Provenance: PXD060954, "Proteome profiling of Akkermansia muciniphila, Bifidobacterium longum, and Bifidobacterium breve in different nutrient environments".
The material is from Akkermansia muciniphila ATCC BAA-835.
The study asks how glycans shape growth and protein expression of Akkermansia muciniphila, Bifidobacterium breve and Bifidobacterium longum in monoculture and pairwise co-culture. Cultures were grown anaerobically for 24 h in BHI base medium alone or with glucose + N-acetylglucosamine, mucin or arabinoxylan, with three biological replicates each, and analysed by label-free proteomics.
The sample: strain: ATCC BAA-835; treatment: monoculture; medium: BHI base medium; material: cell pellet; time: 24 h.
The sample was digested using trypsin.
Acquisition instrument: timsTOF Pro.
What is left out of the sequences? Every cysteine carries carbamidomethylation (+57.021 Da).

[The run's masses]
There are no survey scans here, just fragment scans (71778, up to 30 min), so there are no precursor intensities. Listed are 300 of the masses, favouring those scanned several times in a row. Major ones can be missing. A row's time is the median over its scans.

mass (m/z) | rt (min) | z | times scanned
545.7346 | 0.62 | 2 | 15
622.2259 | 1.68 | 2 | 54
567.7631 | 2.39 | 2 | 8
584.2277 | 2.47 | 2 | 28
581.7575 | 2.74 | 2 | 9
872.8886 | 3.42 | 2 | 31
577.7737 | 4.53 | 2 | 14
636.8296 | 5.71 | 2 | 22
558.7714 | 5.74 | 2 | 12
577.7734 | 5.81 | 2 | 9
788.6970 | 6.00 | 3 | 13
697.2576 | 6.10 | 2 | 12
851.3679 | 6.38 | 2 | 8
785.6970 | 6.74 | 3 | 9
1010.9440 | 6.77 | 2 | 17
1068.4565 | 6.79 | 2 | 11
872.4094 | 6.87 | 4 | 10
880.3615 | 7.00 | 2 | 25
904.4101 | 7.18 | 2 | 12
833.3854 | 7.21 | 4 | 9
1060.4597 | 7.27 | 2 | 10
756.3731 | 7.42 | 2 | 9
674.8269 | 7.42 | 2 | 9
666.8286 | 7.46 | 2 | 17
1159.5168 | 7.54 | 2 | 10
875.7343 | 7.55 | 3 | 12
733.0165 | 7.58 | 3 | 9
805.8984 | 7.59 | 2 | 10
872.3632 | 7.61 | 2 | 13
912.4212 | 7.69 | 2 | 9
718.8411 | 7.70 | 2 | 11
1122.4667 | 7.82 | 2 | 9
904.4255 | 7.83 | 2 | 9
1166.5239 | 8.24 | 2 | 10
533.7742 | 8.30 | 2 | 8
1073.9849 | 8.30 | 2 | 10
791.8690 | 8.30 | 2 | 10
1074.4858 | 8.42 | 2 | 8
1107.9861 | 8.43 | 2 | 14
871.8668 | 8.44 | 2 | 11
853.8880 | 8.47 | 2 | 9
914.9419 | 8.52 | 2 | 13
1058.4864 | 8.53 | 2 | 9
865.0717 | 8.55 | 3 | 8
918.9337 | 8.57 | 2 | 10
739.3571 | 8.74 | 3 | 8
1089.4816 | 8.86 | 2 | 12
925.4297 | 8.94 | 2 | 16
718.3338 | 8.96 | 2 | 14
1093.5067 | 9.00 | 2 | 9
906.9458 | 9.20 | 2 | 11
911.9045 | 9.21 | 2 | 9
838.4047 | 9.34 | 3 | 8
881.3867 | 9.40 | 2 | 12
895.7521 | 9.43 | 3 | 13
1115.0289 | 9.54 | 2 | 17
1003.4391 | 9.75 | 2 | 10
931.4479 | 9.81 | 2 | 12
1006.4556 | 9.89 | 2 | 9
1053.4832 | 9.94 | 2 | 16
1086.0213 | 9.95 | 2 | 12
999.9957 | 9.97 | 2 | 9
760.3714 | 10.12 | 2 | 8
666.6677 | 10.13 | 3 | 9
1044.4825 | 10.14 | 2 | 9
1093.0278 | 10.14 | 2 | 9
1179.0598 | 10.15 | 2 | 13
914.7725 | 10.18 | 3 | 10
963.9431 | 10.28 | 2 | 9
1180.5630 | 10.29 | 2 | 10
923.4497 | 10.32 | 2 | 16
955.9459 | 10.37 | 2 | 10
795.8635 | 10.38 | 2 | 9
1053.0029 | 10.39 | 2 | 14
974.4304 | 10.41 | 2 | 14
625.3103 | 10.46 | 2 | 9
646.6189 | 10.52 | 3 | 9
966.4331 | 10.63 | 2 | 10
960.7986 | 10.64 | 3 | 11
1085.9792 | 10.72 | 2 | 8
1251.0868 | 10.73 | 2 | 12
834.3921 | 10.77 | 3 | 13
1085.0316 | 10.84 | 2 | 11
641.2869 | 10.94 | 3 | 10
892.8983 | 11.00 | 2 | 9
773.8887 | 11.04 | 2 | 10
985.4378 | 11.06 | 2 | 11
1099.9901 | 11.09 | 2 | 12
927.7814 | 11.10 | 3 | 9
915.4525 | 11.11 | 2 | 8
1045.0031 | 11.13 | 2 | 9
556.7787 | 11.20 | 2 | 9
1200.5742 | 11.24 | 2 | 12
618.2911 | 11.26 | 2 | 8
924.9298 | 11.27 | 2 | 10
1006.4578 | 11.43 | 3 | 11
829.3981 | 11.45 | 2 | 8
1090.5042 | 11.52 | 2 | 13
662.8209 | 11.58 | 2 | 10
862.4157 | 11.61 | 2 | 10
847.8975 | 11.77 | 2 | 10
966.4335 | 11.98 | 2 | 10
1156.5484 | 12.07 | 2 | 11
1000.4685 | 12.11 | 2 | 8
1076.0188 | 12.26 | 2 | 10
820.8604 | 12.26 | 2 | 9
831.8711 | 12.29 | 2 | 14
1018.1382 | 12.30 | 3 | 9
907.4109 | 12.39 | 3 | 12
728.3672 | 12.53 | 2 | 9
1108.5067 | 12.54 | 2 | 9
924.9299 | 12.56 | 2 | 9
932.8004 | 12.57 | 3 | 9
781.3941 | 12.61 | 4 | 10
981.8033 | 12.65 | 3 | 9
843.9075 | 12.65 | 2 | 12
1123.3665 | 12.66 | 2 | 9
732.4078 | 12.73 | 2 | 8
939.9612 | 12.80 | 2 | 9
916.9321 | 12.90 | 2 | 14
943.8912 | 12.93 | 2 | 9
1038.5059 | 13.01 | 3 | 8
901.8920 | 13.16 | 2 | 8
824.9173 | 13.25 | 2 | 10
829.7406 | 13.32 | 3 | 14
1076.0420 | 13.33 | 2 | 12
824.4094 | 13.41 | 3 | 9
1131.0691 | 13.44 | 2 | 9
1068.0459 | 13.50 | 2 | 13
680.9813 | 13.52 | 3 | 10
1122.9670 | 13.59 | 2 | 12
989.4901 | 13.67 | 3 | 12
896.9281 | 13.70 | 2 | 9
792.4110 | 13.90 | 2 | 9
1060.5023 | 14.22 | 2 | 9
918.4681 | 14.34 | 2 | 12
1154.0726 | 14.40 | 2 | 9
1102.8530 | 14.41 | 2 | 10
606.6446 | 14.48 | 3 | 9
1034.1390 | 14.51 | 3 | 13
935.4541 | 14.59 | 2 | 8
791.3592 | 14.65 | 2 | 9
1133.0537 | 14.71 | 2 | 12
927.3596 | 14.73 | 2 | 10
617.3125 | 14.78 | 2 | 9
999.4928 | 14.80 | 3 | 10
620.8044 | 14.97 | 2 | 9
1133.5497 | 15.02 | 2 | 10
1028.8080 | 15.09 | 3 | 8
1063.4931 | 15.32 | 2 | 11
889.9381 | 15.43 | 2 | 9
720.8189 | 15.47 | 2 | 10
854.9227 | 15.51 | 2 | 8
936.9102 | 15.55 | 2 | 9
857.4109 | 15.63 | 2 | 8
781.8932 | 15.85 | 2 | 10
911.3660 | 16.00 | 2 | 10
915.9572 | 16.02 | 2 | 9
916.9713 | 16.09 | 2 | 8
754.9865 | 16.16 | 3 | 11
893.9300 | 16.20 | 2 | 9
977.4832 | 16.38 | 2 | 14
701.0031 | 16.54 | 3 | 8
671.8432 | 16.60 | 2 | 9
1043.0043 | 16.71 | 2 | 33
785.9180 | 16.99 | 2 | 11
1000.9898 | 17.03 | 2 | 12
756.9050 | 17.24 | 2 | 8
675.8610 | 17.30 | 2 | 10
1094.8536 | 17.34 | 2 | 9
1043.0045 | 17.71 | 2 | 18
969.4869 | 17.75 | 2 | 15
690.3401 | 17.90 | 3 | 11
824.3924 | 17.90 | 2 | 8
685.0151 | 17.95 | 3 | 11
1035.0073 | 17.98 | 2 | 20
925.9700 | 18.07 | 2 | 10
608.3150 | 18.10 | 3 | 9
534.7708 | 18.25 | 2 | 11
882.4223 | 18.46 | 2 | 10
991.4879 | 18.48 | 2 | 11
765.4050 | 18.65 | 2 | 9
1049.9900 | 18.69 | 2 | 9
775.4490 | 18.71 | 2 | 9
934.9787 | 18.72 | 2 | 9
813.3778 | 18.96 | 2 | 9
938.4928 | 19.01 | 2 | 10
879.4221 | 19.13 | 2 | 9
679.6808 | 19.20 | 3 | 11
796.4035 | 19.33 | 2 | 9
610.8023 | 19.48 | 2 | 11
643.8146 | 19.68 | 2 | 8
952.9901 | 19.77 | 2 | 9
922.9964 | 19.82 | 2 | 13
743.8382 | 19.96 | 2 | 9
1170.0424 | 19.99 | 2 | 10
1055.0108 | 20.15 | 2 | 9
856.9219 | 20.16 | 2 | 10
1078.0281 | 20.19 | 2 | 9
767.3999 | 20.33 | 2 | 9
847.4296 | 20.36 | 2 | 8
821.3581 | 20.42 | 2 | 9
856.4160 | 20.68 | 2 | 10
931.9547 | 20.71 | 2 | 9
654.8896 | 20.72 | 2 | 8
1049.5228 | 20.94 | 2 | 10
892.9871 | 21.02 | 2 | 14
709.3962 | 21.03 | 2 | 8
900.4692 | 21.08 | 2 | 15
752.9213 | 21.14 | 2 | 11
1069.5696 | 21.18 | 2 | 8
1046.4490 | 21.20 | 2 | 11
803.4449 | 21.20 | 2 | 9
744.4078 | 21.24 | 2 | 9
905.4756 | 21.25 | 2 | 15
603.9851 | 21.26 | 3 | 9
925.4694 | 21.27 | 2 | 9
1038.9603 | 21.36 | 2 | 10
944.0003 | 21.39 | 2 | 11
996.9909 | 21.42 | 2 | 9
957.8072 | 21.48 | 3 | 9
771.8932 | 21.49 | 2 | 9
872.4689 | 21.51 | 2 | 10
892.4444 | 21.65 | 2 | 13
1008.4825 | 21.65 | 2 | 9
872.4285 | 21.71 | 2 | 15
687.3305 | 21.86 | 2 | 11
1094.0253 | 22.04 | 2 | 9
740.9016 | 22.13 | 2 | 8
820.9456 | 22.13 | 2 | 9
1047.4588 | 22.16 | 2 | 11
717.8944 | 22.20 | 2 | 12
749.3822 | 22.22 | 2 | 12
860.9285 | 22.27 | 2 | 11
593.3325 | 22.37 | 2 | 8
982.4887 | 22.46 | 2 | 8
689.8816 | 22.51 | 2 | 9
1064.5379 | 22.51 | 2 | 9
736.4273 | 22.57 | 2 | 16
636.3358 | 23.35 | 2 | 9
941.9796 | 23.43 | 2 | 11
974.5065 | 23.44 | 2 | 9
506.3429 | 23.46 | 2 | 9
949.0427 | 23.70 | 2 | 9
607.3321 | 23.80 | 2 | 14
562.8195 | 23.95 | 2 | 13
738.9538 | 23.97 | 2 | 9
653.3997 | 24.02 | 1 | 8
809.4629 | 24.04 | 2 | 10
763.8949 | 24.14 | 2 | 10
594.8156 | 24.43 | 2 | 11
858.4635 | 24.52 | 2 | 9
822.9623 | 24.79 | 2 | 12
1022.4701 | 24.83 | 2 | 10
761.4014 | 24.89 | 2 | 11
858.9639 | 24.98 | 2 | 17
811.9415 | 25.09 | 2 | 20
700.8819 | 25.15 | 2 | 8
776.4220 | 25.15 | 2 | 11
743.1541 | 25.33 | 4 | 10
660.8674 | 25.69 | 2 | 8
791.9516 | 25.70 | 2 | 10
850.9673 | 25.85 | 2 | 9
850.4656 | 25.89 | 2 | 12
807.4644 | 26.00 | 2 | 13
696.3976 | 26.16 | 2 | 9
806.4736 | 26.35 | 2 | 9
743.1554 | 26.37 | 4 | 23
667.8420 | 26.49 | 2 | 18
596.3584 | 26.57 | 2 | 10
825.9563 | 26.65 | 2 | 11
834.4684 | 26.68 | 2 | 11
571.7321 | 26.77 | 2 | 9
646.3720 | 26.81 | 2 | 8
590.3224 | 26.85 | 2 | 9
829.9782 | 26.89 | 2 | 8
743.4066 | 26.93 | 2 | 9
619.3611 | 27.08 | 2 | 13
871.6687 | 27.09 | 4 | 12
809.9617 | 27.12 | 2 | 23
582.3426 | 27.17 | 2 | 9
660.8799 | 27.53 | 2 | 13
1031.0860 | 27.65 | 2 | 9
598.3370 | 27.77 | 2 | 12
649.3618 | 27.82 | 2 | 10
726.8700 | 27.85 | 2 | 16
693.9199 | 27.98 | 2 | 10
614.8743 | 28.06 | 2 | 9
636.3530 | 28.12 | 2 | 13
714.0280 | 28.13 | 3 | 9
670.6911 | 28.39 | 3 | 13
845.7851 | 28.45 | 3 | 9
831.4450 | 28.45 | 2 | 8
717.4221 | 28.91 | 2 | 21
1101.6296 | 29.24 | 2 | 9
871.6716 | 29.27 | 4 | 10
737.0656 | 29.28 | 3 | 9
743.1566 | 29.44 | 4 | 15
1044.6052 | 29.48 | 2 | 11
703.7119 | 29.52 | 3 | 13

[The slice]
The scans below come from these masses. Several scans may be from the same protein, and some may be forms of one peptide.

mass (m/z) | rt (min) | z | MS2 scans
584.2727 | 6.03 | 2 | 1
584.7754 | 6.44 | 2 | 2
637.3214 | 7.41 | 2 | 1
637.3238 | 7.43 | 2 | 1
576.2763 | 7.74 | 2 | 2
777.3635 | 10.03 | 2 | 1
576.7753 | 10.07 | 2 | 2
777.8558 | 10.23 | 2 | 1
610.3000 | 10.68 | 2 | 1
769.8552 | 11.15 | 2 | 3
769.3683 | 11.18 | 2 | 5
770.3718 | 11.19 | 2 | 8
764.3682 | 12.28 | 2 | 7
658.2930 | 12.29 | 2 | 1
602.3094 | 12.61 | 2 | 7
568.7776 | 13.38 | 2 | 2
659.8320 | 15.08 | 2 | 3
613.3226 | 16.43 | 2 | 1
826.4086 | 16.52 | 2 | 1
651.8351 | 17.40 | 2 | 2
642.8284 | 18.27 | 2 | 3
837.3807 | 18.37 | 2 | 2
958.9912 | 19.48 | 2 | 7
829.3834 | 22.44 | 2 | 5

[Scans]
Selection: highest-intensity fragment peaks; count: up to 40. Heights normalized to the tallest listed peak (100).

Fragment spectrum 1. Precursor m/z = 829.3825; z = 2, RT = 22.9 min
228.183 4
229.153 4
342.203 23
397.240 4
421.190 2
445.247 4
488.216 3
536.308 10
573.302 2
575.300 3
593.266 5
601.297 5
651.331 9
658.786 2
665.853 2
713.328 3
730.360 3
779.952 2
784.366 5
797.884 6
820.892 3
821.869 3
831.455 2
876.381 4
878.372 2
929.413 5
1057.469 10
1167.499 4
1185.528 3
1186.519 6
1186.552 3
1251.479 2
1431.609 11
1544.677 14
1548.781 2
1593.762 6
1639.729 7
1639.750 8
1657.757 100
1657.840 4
Marked peaks:
536.308 → y4
651.331 → y5
929.413 → y7
1057.469 → y8
1185.528 → y9
593.266 → y9^2
658.786 → y10^2
1431.609 → y11
1544.677 → y12
342.203 → b3
601.297 → b5
573.302 → a5
1657.757 → p
488.216 → int. LDMQ
Suggested sequence: ILDMQQM(+15.99)MDEFLK (80%); else ILDMQQMM(+15.99)DEFLK (15%)

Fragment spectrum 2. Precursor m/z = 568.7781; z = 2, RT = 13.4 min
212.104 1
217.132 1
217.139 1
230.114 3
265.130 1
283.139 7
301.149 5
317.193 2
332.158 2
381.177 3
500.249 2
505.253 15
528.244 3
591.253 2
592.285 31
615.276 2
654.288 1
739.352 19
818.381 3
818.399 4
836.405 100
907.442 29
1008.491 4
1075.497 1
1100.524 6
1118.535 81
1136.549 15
Marked peaks:
317.193 → y3
505.253 → y5
592.285 → y6
739.352 → y7
836.405 → y8
907.442 → y9
1008.491 → y10
230.114 → b2
301.149 → b3
818.399 → y8-18
212.104 → b2-18
283.139 → b3-18
381.177 → b4-17
528.244 → b5-17
615.276 → b6-17
1136.549 → p
332.158 → int. PFS
591.253 → int. PFSGMA
Suggested sequence: QTAPFSGMAAR (99%)

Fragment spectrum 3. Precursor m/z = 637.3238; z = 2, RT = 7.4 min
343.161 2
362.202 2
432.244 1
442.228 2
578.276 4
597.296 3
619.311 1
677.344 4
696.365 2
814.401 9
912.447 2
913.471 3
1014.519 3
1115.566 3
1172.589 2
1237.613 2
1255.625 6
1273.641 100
Marked peaks:
362.202 → y4
578.276 → y6
677.344 → y7
814.401 → y8
913.471 → y9
1014.519 → y10
1115.566 → y11
1172.589 → y12
597.296 → b6
696.365 → b7
912.447 → b9
343.161 → b4-18
442.228 → b5-18
1273.641 → p
Suggested sequence: TGTTVHVTDSAGK (99%)

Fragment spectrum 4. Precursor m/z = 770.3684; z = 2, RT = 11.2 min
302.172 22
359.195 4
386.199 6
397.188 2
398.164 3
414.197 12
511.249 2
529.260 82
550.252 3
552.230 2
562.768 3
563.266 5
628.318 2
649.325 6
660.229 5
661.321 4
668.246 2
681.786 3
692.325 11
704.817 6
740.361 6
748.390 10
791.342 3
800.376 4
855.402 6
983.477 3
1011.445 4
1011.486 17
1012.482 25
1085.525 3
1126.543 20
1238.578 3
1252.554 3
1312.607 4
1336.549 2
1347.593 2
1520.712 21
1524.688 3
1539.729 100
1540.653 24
Marked peaks:
550.252 → y5
649.325 → y6
748.390 → y7
660.229 → b7-17
Suggested sequence: MSDANGTIVVSSNSR at M+2 (55%)

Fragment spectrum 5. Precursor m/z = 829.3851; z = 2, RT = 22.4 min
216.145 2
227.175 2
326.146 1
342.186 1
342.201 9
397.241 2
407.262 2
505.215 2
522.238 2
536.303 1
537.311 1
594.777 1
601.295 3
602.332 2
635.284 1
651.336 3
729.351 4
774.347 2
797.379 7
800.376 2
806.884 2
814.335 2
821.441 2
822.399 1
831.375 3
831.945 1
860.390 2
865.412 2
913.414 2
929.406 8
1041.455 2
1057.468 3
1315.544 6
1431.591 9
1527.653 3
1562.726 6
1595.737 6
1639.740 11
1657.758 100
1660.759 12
Marked peaks:
407.262 → y3
536.303 → y4
651.336 → y5
929.406 → y7
1057.468 → y8
1431.591 → y11
227.175 → b2
342.201 → b3
601.295 → b5
729.351 → b6
860.390 → b7
865.412 → y7-64
1527.653 → y12-17
797.379 → p-64^2
1657.758 → p
Suggested sequence: ILDMQQMM(+15.99)DEFLK (80%); else ILDMQQM(+15.99)MDEFLK (20%)

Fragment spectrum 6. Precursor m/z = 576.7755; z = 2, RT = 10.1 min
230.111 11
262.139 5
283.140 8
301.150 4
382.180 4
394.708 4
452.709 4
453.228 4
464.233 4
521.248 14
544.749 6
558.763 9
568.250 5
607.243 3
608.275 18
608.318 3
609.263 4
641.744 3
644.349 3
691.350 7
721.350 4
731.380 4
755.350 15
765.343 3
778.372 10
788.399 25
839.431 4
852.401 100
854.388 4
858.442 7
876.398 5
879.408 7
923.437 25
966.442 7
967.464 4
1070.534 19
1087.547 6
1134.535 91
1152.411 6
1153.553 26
Against scan 2, the neutral mass is about 15.99 Da heavier. The peaks in common include scan 2's b2 and b3. Moved by the same mass: scan 2's y5 to 521.248, y6 to 608.275, y7 to 755.350, y8 to 852.401, y9 to 923.437.
Marked peaks:
464.233 → y4
521.248 → y5
608.275 → y6
755.350 → y7
852.401 → y8
923.437 → y9
230.111 → b2
301.150 → b3
691.350 → y7-64
788.399 → y8-64
283.140 → b3-18
Suggested sequence: QTAPFSGM(+15.99)AAR (99%)

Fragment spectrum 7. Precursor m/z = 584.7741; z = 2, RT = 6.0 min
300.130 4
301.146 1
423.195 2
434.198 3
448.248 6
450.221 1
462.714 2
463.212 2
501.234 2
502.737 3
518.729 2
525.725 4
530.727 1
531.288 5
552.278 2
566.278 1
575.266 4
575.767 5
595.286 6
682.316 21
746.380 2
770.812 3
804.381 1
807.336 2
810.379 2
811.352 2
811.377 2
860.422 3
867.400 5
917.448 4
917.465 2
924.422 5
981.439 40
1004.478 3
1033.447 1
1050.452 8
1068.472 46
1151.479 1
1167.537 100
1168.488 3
Marked peaks:
448.248 → y4
595.286 → y5
682.316 → y6
810.379 → y7
867.400 → y8
434.198 → y8^2
924.422 → y9
462.714 → y9^2
981.439 → y10
1068.472 → y11
301.146 → b4
807.336 → b9
531.288 → y5-64
746.380 → y7-64
860.422 → y9-64
917.448 → y10-64
1004.478 → y11-64
1050.452 → y11-18
525.725 → y11-18^2
552.278 → p-64^2
575.266 → p-18^2
575.767 → p-17^2
1167.537 → p
300.130 → int. GGGQ
463.212 → y9^2 M+1
811.377 → y7 M+1
Suggested sequence: VSGGGQSM(+15.99)SSVR at M+1 (99%)

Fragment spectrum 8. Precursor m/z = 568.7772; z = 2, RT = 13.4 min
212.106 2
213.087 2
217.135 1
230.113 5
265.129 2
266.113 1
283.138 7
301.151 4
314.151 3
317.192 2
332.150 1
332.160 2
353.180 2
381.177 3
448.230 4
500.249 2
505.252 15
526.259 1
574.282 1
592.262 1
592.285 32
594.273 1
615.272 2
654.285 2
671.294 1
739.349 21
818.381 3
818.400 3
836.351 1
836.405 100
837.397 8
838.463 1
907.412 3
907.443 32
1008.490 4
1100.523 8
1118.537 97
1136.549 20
The same precursor as scan 2 and at about the same time. Recurring here: that scan's b3, y3, y5, y6, y7, y8, y9 and y10.
Marked peaks:
317.192 → y3
448.230 → y4
505.252 → y5
592.285 → y6
739.349 → y7
836.405 → y8
907.443 → y9
1008.490 → y10
230.113 → b2
301.151 → b3
818.400 → y8-18
213.087 → b2-17
283.138 → b3-18
381.177 → b4-17
615.272 → b6-17
1136.549 → p
314.151 → int. PFS-18
332.160 → int. PFS
Suggested sequence: QTAPFSGMAAR (99%)

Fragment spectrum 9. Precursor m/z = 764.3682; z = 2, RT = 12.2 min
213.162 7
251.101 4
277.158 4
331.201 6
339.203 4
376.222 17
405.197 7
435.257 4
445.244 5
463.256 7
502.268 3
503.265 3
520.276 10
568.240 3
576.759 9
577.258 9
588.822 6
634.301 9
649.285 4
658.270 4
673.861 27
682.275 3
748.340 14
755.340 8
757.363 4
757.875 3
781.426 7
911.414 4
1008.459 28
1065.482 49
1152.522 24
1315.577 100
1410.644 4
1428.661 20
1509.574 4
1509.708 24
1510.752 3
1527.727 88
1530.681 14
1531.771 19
Marked peaks:
405.197 → y3
634.301 → y5
748.340 → y6
911.414 → y7
1008.459 → y8
1065.482 → y9
1152.522 → y10
576.759 → y10^2
1315.577 → y11
1428.661 → y12
213.162 → b2
376.222 → b3
463.256 → b4
520.276 → b5
568.240 → y10-17^2
649.285 → y11-18^2
1410.644 → y12-18
445.244 → b4-18
502.268 → b5-18
435.257 → a4
1527.727 → p
251.101 → int. YS
577.258 → y10^2 M+1
Suggested sequence: VLYSGPYNTQEEK (99%)

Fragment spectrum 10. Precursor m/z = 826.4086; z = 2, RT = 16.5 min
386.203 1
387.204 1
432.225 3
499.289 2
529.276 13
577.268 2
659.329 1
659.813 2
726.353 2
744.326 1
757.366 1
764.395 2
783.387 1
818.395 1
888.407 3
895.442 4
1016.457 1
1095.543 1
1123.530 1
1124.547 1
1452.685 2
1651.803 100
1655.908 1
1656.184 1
Marked peaks:
432.225 → y4
529.276 → y5
757.366 → y7
888.407 → y8
1016.457 → y9
577.268 → y10^2
726.353 → y13^2
386.203 → b4
499.289 → b5
764.395 → b7
895.442 → b8
1123.530 → b10
659.329 → b12^2
1095.543 → a10
1651.803 → p
Suggested sequence: SLQGLHQMPMPPMGK (99%)

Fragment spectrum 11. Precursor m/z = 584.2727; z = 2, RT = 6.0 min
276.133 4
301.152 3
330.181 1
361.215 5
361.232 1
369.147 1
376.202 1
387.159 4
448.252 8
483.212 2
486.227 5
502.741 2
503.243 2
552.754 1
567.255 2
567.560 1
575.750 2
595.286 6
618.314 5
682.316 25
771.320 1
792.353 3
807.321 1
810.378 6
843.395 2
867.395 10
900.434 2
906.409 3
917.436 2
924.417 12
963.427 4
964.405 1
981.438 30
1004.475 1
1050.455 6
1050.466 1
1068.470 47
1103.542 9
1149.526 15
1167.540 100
Marked peaks:
361.215 → y3
448.252 → y4
595.286 → y5
682.316 → y6
810.378 → y7
867.395 → y8
924.417 → y9
981.438 → y10
1068.470 → y11
301.152 → b4
486.227 → b6
807.321 → b9
792.353 → y7-18
906.409 → y9-18
917.436 → y10-64
963.427 → y10-18
964.405 → y10-17
1004.475 → y11-64
1050.466 → y11-18
1167.540 → p
Suggested sequence: VSGGGQSM(+15.99)SSVR (99%)

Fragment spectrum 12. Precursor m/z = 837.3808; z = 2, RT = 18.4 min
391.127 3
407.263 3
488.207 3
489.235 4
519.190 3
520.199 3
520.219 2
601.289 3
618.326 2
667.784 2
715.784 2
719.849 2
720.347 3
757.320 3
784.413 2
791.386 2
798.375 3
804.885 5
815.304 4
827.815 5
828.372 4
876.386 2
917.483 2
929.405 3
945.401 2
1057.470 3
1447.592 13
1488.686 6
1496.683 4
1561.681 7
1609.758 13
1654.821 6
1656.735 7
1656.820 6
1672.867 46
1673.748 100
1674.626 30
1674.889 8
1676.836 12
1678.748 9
Marked peaks:
407.263 → y3
798.375 → y6
929.405 → y7
1057.470 → y8
1447.592 → y11
489.235 → b4
876.386 → b7
715.784 → y11-17^2
828.372 → p-18^2
1673.748 → p
Suggested sequence: ILDM(+15.99)QQMM(+15.99)DEFLK (85%)

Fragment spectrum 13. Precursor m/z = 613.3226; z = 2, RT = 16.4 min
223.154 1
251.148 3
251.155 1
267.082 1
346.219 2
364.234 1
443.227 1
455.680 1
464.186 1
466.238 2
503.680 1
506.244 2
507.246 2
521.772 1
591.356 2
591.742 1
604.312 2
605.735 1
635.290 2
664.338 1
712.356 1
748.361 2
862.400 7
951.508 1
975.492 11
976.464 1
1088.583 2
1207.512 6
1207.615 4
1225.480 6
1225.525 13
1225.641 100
Marked peaks:
748.361 → y8
975.492 → y10
1088.583 → y11
251.148 → b2
223.154 → a2
604.312 → p-18^2
1225.641 → p
Suggested sequence: HINLMAPTGSGK (30%); else HILNMAPTGSGK (15%)

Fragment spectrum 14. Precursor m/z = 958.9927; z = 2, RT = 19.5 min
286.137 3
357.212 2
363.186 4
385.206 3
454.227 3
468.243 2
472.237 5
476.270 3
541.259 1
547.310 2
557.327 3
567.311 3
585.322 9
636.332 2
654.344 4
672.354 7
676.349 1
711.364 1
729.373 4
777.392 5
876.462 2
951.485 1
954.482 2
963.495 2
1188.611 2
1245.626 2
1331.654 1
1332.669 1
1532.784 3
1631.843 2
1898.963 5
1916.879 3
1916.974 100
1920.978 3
Marked peaks:
363.186 → y3
476.270 → y4
547.310 → y5
676.349 → y6
777.392 → y7
876.462 → y8
963.495 → y9
1188.611 → y11
1245.626 → y12
1332.669 → y13
1532.784 → y15
1631.843 → y16
286.137 → b3
385.206 → b4
472.237 → b5
585.322 → b6
672.354 → b7
729.373 → b8
954.482 → b10
454.227 → b5-18
567.311 → b6-18
654.344 → b7-18
711.364 → b8-18
357.212 → a4
557.327 → a6
1916.974 → p
Suggested sequence: LGDVSLSGPQSVTEALSEK (99%)

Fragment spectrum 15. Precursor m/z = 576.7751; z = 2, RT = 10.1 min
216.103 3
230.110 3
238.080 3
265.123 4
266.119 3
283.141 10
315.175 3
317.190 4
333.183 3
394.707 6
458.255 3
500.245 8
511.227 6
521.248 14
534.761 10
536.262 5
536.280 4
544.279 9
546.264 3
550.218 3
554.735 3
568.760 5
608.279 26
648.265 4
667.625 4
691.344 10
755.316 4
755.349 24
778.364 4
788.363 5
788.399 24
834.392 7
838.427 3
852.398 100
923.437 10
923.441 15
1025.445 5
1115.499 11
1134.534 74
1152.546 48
Same precursor as scan 6 and at about the same time. The peaks in common include that scan's b2, y5, y6, y7, y8 and y9.
Marked peaks:
317.190 → y3
521.248 → y5
608.279 → y6
755.349 → y7
852.398 → y8
923.441 → y9
230.110 → b2
544.279 → y6-64
691.344 → y7-64
788.399 → y8-64
834.392 → y8-18
283.141 → b3-18
1152.546 → p
Suggested sequence: QTAPFSGM(+15.99)AAR (99%)

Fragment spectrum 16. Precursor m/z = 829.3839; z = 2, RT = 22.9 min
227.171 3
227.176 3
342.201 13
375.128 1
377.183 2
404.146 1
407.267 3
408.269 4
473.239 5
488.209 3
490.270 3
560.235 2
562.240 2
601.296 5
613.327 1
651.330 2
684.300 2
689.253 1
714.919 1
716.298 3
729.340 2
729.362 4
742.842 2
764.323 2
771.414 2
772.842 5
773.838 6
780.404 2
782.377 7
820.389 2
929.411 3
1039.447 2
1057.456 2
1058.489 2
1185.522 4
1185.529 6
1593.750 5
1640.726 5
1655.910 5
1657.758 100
Compared with scan 12, the neutral mass is about 15.99 Da lighter. Recurring here: scan 12's y3, y7 and y8. Shifted by that mass: that scan's b4 to 473.239, y6 to 782.377.
Marked peaks:
407.267 → y3
651.330 → y5
782.377 → y6
929.411 → y7
1057.456 → y8
1185.529 → y9
716.298 → y11^2
772.842 → y12^2
227.176 → b2
342.201 → b3
473.239 → b4
601.296 → b5
729.362 → b6
1039.447 → y8-18
684.300 → y11-64^2
764.323 → y12-17^2
820.389 → p-18^2
1657.758 → p
Suggested sequence: ILDMQQM(+15.99)MDEFLK (95%)

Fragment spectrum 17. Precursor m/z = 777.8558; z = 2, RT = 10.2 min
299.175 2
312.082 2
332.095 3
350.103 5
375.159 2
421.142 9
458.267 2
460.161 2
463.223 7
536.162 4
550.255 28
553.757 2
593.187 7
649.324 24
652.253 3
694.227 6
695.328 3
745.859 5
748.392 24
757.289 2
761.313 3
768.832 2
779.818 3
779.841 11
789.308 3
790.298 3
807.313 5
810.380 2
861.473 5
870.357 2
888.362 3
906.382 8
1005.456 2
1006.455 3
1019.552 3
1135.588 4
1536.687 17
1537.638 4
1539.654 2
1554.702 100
Marked peaks:
463.223 → y4
550.255 → y5
649.324 → y6
748.392 → y7
861.473 → y8
1019.552 → y10
350.103 → b3
421.142 → b4
536.162 → b5
593.187 → b6
694.227 → b7
807.313 → b8
906.382 → b9
1005.456 → b10
695.328 → y14-18^2
332.095 → b3-18
789.308 → b8-18
790.298 → b8-17
888.362 → b9-18
745.859 → p-64^2
1554.702 → p
Suggested sequence: M(+15.99)SDAN(+0.98)GTIVVSSNSR (98%)

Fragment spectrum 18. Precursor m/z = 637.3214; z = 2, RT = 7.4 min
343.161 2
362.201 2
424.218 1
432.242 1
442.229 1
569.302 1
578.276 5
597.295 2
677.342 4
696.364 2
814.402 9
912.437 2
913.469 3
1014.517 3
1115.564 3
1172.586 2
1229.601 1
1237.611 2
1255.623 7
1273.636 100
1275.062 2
The same precursor as scan 3 and at about the same time. The peaks in common include that scan's y4, y6, y7, y8, y9, y10, y11 and y12.
Marked peaks:
362.201 → y4
578.276 → y6
677.342 → y7
814.402 → y8
913.469 → y9
1014.517 → y10
1115.564 → y11
1172.586 → y12
597.295 → b6
696.364 → b7
912.437 → b9
343.161 → b4-18
442.229 → b5-18
569.302 → a6
1273.636 → p
Suggested sequence: TGTTVHVTDSAGK (99%)

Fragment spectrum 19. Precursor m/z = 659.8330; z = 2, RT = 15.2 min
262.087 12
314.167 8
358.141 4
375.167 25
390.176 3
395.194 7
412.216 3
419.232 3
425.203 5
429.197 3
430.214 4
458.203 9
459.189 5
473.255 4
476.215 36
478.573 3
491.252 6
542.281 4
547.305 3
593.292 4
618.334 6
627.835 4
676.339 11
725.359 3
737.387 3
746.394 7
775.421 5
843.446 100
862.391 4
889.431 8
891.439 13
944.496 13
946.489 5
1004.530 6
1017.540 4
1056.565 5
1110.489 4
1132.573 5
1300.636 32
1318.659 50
Marked peaks:
547.305 → y4
618.334 → y5
746.394 → y7
843.446 → y8
944.496 → y9
262.087 → b2
375.167 → b3
476.215 → b4
358.141 → b3-17
412.216 → b4-64
458.203 → b4-18
459.189 → b4-17
627.835 → p-64^2
1318.659 → p
Suggested sequence: M(+15.99)NLTPGAAQMLR (99%)

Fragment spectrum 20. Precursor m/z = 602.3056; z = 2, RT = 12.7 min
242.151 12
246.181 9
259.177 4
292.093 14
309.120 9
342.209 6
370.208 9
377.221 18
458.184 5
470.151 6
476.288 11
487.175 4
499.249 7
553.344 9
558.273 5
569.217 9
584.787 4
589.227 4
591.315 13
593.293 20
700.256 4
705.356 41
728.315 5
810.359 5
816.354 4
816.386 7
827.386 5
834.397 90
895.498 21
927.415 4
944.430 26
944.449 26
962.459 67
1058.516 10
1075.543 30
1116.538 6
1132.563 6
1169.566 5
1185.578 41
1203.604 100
Marked peaks:
246.181 → y2
377.221 → y3
476.288 → y4
591.315 → y5
705.356 → y6
834.397 → y7
962.459 → y8
1075.543 → y9
1132.563 → y10
242.151 → b3
370.208 → b4
499.249 → b5
728.315 → b7
827.386 → b8
816.386 → y7-18
944.449 → y8-18
1058.516 → y9-17
558.273 → y10-17^2
810.359 → b8-17
342.209 → a4
593.293 → p-18^2
1203.604 → p
458.184 → int. ENDV
487.175 → int. QEND
Suggested sequence: AGLQENDVMVK (99%)

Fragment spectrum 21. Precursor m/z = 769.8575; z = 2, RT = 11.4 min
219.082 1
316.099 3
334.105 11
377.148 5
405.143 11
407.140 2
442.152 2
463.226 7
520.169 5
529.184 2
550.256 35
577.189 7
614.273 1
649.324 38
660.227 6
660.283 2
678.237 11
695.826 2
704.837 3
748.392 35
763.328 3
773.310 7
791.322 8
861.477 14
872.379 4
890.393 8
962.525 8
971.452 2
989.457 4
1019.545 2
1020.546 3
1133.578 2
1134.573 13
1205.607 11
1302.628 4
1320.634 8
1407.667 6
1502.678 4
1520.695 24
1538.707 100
Compared with scan 17, the neutral mass is about 16.00 Da lighter. Shared peaks include that scan's y4, y5, y6, y7, y8 and y10. Shifted by that mass: that scan's b3 to 334.105, b4 to 405.143, b5 to 520.169, b6 to 577.189, b7 to 678.237.
Marked peaks:
463.226 → y4
550.256 → y5
649.324 → y6
748.392 → y7
861.477 → y8
962.525 → y9
1019.545 → y10
1134.573 → y11
1205.607 → y12
1320.634 → y13
1407.667 → y14
219.082 → b2
334.105 → b3
405.143 → b4
520.169 → b5
577.189 → b6
678.237 → b7
791.322 → b8
890.393 → b9
989.457 → b10
1302.628 → y13-18
695.826 → y14-17^2
316.099 → b3-18
660.227 → b7-18
773.310 → b8-18
872.379 → b9-18
971.452 → b10-18
377.148 → a4
763.328 → a8
1538.707 → p
Suggested sequence: MSDAN(+0.98)GTIVVSSNSR (99%)

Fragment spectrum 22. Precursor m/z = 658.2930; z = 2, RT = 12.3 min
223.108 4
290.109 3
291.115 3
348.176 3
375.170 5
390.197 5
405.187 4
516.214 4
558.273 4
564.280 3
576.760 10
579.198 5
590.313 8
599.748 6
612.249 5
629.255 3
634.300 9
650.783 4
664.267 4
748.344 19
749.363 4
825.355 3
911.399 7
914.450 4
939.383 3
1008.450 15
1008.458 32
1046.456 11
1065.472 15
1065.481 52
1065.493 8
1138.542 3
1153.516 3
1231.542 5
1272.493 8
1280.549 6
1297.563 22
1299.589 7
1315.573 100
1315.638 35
Against scan 9, this peptide measures about 212.15 Da lighter. Shared peaks include scan 9's y5, y6, y8, y9 and y10^2.
Marked peaks:
634.300 → y5
748.344 → y6
1008.458 → y8
1065.481 → y9
576.760 → y10^2
290.109 → b3-18
664.267 → b6-18
223.108 → a2
1315.573 → p
Suggested sequence: YSGPYNTQEEK (99%)

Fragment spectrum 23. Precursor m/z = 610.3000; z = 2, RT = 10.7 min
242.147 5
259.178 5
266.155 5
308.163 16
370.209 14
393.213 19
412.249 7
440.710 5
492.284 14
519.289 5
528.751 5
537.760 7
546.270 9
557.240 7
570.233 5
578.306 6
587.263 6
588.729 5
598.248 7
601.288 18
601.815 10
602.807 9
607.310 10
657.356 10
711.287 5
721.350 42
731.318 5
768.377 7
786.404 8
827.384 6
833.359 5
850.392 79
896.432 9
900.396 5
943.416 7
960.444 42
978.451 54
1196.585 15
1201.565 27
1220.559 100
Against scan 20, this peptide measures about 15.99 Da heavier. Shared peaks include that scan's b3, b4 and b8. Shifted by that mass: scan 20's y3 to 393.213, y4 to 492.284, y5 to 607.310, y6 to 721.350, y7 to 850.392.
Marked peaks:
393.213 → y3
492.284 → y4
607.310 → y5
721.350 → y6
850.392 → y7
978.451 → y8
546.270 → y9^2
242.147 → b3
370.209 → b4
827.384 → b8
657.356 → y6-64
833.359 → y7-17
960.444 → y8-18
537.760 → y9-17^2
711.287 → b7-17
601.288 → p-18^2
Suggested sequence: AGLQENDVM(+15.99)VK (99%)

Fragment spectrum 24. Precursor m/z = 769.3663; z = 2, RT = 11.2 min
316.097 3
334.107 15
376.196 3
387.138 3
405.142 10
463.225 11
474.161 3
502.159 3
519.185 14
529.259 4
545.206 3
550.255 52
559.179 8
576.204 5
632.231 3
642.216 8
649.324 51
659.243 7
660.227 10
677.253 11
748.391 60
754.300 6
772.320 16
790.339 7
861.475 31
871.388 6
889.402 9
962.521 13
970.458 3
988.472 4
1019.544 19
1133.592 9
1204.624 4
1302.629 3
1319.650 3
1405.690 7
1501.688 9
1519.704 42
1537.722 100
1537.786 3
Against scan 21, this peptide measures about 0.98 Da lighter. Recurring here: scan 21's b4, y4, y5, y6, y7, y8, y9 and y10. Shifted by that mass: scan 21's b5 to 519.185, b6 to 576.204, b7 to 677.253, b8 to 790.339, b9 to 889.402.
Marked peaks:
376.196 → y3
463.225 → y4
550.255 → y5
649.324 → y6
748.391 → y7
861.475 → y8
962.521 → y9
1019.544 → y10
1133.592 → y11
1204.624 → y12
1319.650 → y13
334.107 → b3
405.142 → b4
519.185 → b5
576.204 → b6
677.253 → b7
790.339 → b8
889.402 → b9
988.472 → b10
1302.629 → y13-17
316.097 → b3-18
502.159 → b5-17
559.179 → b6-17
659.243 → b7-18
660.227 → b7-17
772.320 → b8-18
871.388 → b9-18
970.458 → b10-18
1537.722 → p
Suggested sequence: MSDANGTIVVSSNSR (99%)

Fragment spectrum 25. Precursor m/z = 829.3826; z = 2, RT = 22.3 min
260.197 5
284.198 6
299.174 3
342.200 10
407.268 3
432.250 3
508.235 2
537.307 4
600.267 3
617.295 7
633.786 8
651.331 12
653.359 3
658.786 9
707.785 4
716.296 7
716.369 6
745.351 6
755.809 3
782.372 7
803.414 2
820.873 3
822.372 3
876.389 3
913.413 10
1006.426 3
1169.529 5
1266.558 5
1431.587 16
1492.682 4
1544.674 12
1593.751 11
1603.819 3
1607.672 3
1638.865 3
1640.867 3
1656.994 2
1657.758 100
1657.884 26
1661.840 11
Same precursor as scan 16. A modification may sit on another residue here, which would move the fragments between the two sites. Shared peaks include that scan's b3, y3, y5, y6 and y11^2.
Marked peaks:
260.197 → y2
407.268 → y3
651.331 → y5
782.372 → y6
913.413 → y7
1169.529 → y9
658.786 → y10^2
1431.587 → y11
716.296 → y11^2
1544.674 → y12
342.200 → b3
617.295 → b5
745.351 → b6
876.389 → b7
707.785 → y11-17^2
600.267 → b5-17
820.873 → p-17^2
1657.758 → p
Suggested sequence: ILDM(+15.99)QQMMDEFLK (99%)

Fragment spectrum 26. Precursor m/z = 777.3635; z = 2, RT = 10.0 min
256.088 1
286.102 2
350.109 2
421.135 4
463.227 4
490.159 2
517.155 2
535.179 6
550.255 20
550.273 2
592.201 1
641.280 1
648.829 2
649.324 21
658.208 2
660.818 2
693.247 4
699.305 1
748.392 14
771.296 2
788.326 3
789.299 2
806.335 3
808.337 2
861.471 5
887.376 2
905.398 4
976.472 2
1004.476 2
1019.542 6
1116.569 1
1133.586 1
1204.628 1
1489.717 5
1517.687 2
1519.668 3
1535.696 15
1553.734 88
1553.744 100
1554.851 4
Compared with scan 17, this peptide measures about 0.98 Da lighter. Shared peaks include scan 17's b4, y4, y5, y6, y7, y8 and y10. Shifted by that mass: that scan's b5 to 535.179, b6 to 592.201, b7 to 693.247, b8 to 806.335, b9 to 905.398.
Marked peaks:
463.227 → y4
550.255 → y5
649.324 → y6
748.392 → y7
861.471 → y8
1019.542 → y10
1133.586 → y11
1204.628 → y12
421.135 → b4
535.179 → b5
592.201 → b6
693.247 → b7
806.335 → b8
905.398 → b9
1004.476 → b10
1116.569 → y11-17
286.102 → b3-64
788.326 → b8-18
789.299 → b8-17
976.472 → a10
Suggested sequence: M(+15.99)SDANGTIVVSSNSR (99%)

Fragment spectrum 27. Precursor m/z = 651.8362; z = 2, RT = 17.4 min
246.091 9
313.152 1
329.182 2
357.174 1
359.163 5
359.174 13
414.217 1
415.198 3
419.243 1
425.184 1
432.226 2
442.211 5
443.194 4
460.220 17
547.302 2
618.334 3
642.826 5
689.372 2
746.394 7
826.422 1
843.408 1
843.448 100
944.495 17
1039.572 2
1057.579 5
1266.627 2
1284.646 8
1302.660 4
Against scan 19, this peptide measures about 15.99 Da lighter. The peaks in common include that scan's y4, y5, y7, y8 and y9. Shifted by that mass: that scan's b2 to 246.091, b3 to 359.174, b4 to 460.220.
Marked peaks:
419.243 → y3
547.302 → y4
618.334 → y5
689.372 → y6
746.394 → y7
843.448 → y8
944.495 → y9
1057.579 → y10
246.091 → b2
359.174 → b3
460.220 → b4
826.422 → y8-17
1039.572 → y10-18
442.211 → b4-18
443.194 → b4-17
432.226 → a4
642.826 → p-18^2
1302.660 → p
329.182 → int. NLT
Suggested sequence: MNLTPGAAQMLR (99%)

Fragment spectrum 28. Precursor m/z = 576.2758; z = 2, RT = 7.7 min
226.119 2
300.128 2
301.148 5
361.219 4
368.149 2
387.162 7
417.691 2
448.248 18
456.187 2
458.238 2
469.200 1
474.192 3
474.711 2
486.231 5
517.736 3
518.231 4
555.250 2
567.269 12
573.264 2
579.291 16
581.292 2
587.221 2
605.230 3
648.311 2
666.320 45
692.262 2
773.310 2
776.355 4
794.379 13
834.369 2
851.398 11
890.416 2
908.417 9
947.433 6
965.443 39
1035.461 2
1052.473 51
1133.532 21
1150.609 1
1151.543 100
Against scan 11, the neutral mass is about 15.99 Da lighter. Recurring here: that scan's b4, b6, y3 and y4. Shifted by that mass: scan 11's y5 to 579.291, y6 to 666.320, y7 to 794.379, y8 to 851.398, y9 to 908.417.
Marked peaks:
361.219 → y3
448.248 → y4
579.291 → y5
666.320 → y6
794.379 → y7
851.398 → y8
908.417 → y9
965.443 → y10
1052.473 → y11
301.148 → b4
486.231 → b6
573.264 → b7
648.311 → y6-18
834.369 → y8-17
417.691 → y8-17^2
890.416 → y9-18
947.433 → y10-18
474.711 → y10-17^2
1035.461 → y11-17
517.736 → y11-18^2
518.231 → y11-17^2
226.119 → b3-18
469.200 → b6-17
555.250 → b7-18
773.310 → b9-18
567.269 → p-18^2
1151.543 → p
300.128 → int. GGGQ
Suggested sequence: VSGGGQSMSSVR (99%)

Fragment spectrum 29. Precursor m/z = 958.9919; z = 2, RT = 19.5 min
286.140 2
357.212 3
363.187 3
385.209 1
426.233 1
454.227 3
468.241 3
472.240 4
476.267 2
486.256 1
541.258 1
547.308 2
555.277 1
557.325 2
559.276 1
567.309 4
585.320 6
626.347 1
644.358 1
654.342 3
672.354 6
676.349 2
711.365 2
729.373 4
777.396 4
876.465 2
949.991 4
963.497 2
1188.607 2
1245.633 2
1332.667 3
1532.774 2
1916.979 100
Same precursor as scan 14 and at about the same time. The peaks in common include that scan's y6, y7, y8, y9, y11, y12, y13 and y15.
Marked peaks:
363.187 → y3
476.267 → y4
547.308 → y5
676.349 → y6
777.396 → y7
876.465 → y8
963.497 → y9
1188.607 → y11
1245.633 → y12
1332.667 → y13
1532.774 → y15
286.140 → b3
385.209 → b4
472.240 → b5
585.320 → b6
672.354 → b7
729.373 → b8
454.227 → b5-18
567.309 → b6-18
654.342 → b7-18
711.365 → b8-18
357.212 → a4
557.325 → a6
644.358 → a7
949.991 → p-18^2
1916.979 → p
Suggested sequence: LGDVSLSGPQSVTEALSEK (99%)

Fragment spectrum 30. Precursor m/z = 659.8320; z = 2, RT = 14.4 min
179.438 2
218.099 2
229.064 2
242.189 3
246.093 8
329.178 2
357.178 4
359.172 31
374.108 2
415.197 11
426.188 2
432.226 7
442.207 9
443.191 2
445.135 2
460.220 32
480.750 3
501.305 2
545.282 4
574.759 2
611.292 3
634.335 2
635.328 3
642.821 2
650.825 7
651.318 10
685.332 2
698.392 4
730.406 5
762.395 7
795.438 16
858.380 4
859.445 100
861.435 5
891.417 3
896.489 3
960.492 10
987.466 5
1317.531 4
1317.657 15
Relative to scan 27, this peptide measures about 15.99 Da heavier. Recurring here: scan 27's b2, b3 and b4. Moved by the same mass: that scan's y5 to 634.335, y7 to 762.395, y8 to 859.445, y9 to 960.492.
Marked peaks:
634.335 → y5
762.395 → y7
859.445 → y8
960.492 → y9
480.750 → y9^2
246.093 → b2
359.172 → b3
460.220 → b4
685.332 → b7
545.282 → y4-18
698.392 → y7-64
896.489 → y9-64
229.064 → b2-17
442.207 → b4-18
443.191 → b4-17
218.099 → a2
432.226 → a4
650.825 → p-18^2
651.318 → p-17^2
Suggested sequence: MNLTPGAAQM(+15.99)LR (90%)

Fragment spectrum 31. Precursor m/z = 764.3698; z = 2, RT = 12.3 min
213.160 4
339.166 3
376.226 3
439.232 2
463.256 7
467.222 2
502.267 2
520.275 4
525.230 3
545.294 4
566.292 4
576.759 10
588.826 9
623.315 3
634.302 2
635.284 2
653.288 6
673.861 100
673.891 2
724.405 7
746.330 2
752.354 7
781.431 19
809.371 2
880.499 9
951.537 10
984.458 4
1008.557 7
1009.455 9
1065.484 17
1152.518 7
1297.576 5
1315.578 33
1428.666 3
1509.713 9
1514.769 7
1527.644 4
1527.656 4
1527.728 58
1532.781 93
The same precursor as scan 9 and at about the same time. Shared peaks include scan 9's b4, b5, y5, y9, y10, y10^2, y11 and y12.
Marked peaks:
634.302 → y5
1065.484 → y9
1152.518 → y10
576.759 → y10^2
1315.578 → y11
1428.666 → y12
213.160 → b2
376.226 → b3
463.256 → b4
520.275 → b5
1297.576 → y11-18
502.267 → b5-18
1527.728 → p
Suggested sequence: VLYSGPYNTQEEK (99%)

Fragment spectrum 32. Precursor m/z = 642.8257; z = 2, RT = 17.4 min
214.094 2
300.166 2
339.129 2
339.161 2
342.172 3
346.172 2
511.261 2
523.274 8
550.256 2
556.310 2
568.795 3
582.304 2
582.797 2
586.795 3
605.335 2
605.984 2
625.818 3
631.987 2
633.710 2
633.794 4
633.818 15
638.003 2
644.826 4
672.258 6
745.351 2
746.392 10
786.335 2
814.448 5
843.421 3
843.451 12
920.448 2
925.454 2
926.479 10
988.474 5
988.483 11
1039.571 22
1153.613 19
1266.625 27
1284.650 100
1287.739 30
Marked peaks:
746.392 → y7
843.451 → y8
926.479 → y9
1039.571 → y10
1153.613 → y11
568.795 → y11-17^2
633.818 → p-18^2
1284.650 → p
Suggested sequence: MNLT(-18.01)PGAAQMLR (40%)

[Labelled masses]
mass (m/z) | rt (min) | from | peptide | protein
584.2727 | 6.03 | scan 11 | VSGGGQSM(+15.99)SSVR | PDZ/DHR/GLGF domain protein (B2UN50)
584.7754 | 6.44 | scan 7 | VSGGGQSM(+15.99)SSVR at M+1 | PDZ/DHR/GLGF domain protein (B2UN50)
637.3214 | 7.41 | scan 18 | TGTTVHVTDSAGK | PDZ/DHR/GLGF domain protein (B2UN50)
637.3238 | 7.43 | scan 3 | TGTTVHVTDSAGK | PDZ/DHR/GLGF domain protein (B2UN50)
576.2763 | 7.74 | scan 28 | VSGGGQSMSSVR | PDZ/DHR/GLGF domain protein (B2UN50)
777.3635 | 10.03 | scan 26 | M(+15.99)SDANGTIVVSSNSR | PDZ/DHR/GLGF domain protein (B2UN50)
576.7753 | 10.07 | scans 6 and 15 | QTAPFSGM(+15.99)AAR | PDZ/DHR/GLGF domain protein (B2UN50)
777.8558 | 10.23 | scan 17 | M(+15.99)SDAN(+0.98)GTIVVSSNSR | PDZ/DHR/GLGF domain protein (B2UN50)
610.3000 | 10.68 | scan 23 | AGLQENDVM(+15.99)VK | PDZ/DHR/GLGF domain protein (B2UN50)
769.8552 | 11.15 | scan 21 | MSDAN(+0.98)GTIVVSSNSR | PDZ/DHR/GLGF domain protein (B2UN50)
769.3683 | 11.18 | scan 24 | MSDANGTIVVSSNSR | PDZ/DHR/GLGF domain protein (B2UN50)
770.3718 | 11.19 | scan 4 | MSDANGTIVVSSNSR at M+2 (uncertain) | PDZ/DHR/GLGF domain protein (B2UN50), if the peptide is right
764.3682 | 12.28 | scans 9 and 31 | VLYSGPYNTQEEK | PDZ/DHR/GLGF domain protein (B2UN50)
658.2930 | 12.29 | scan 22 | YSGPYNTQEEK | PDZ/DHR/GLGF domain protein (B2UN50)
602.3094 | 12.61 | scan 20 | AGLQENDVMVK | PDZ/DHR/GLGF domain protein (B2UN50)
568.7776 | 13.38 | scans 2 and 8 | QTAPFSGMAAR | PDZ/DHR/GLGF domain protein (B2UN50)
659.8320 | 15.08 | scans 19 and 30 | M(+15.99)NLTPGAAQMLR | PDZ/DHR/GLGF domain protein (B2UN50)
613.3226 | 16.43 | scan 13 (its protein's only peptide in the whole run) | HINLMAPTGSGK (only a guess) | Bacteriophage tail assembly protein-like protein (B2UKQ6), if the peptide is right (rests on one peptide)
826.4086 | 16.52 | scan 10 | SLQGLHQMPMPPMGK | PDZ/DHR/GLGF domain protein (B2UN50)
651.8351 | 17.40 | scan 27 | MNLTPGAAQMLR | PDZ/DHR/GLGF domain protein (B2UN50)
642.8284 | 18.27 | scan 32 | MNLT(-18.01)PGAAQMLR (only a guess) | PDZ/DHR/GLGF domain protein (B2UN50), if the peptide is right
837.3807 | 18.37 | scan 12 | ILDM(+15.99)QQMM(+15.99)DEFLK | PDZ/DHR/GLGF domain protein (B2UN50)
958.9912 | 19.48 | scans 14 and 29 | LGDVSLSGPQSVTEALSEK | PDZ/DHR/GLGF domain protein (B2UN50)
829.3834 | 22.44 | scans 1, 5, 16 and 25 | ILDM(+15.99)QQMMDEFLK | PDZ/DHR/GLGF domain protein (B2UN50)

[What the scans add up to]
- Scans 1, 2, 3, 5, 6, 7, 8, 9, 10, 11, 12, 14, 15, 16, 17, 18, 19, 20, 21, 22, 23, 24, 25, 26, 27, 28, 29, 30 and 31: 11 peptides of PDZ/DHR/GLGF domain protein (Amuc_1844, B2UN50). These scans cover residues 93-122, 175-185, 192-204 and 220-299 of its 319 residues. Scans 4 and 32 may belong here too.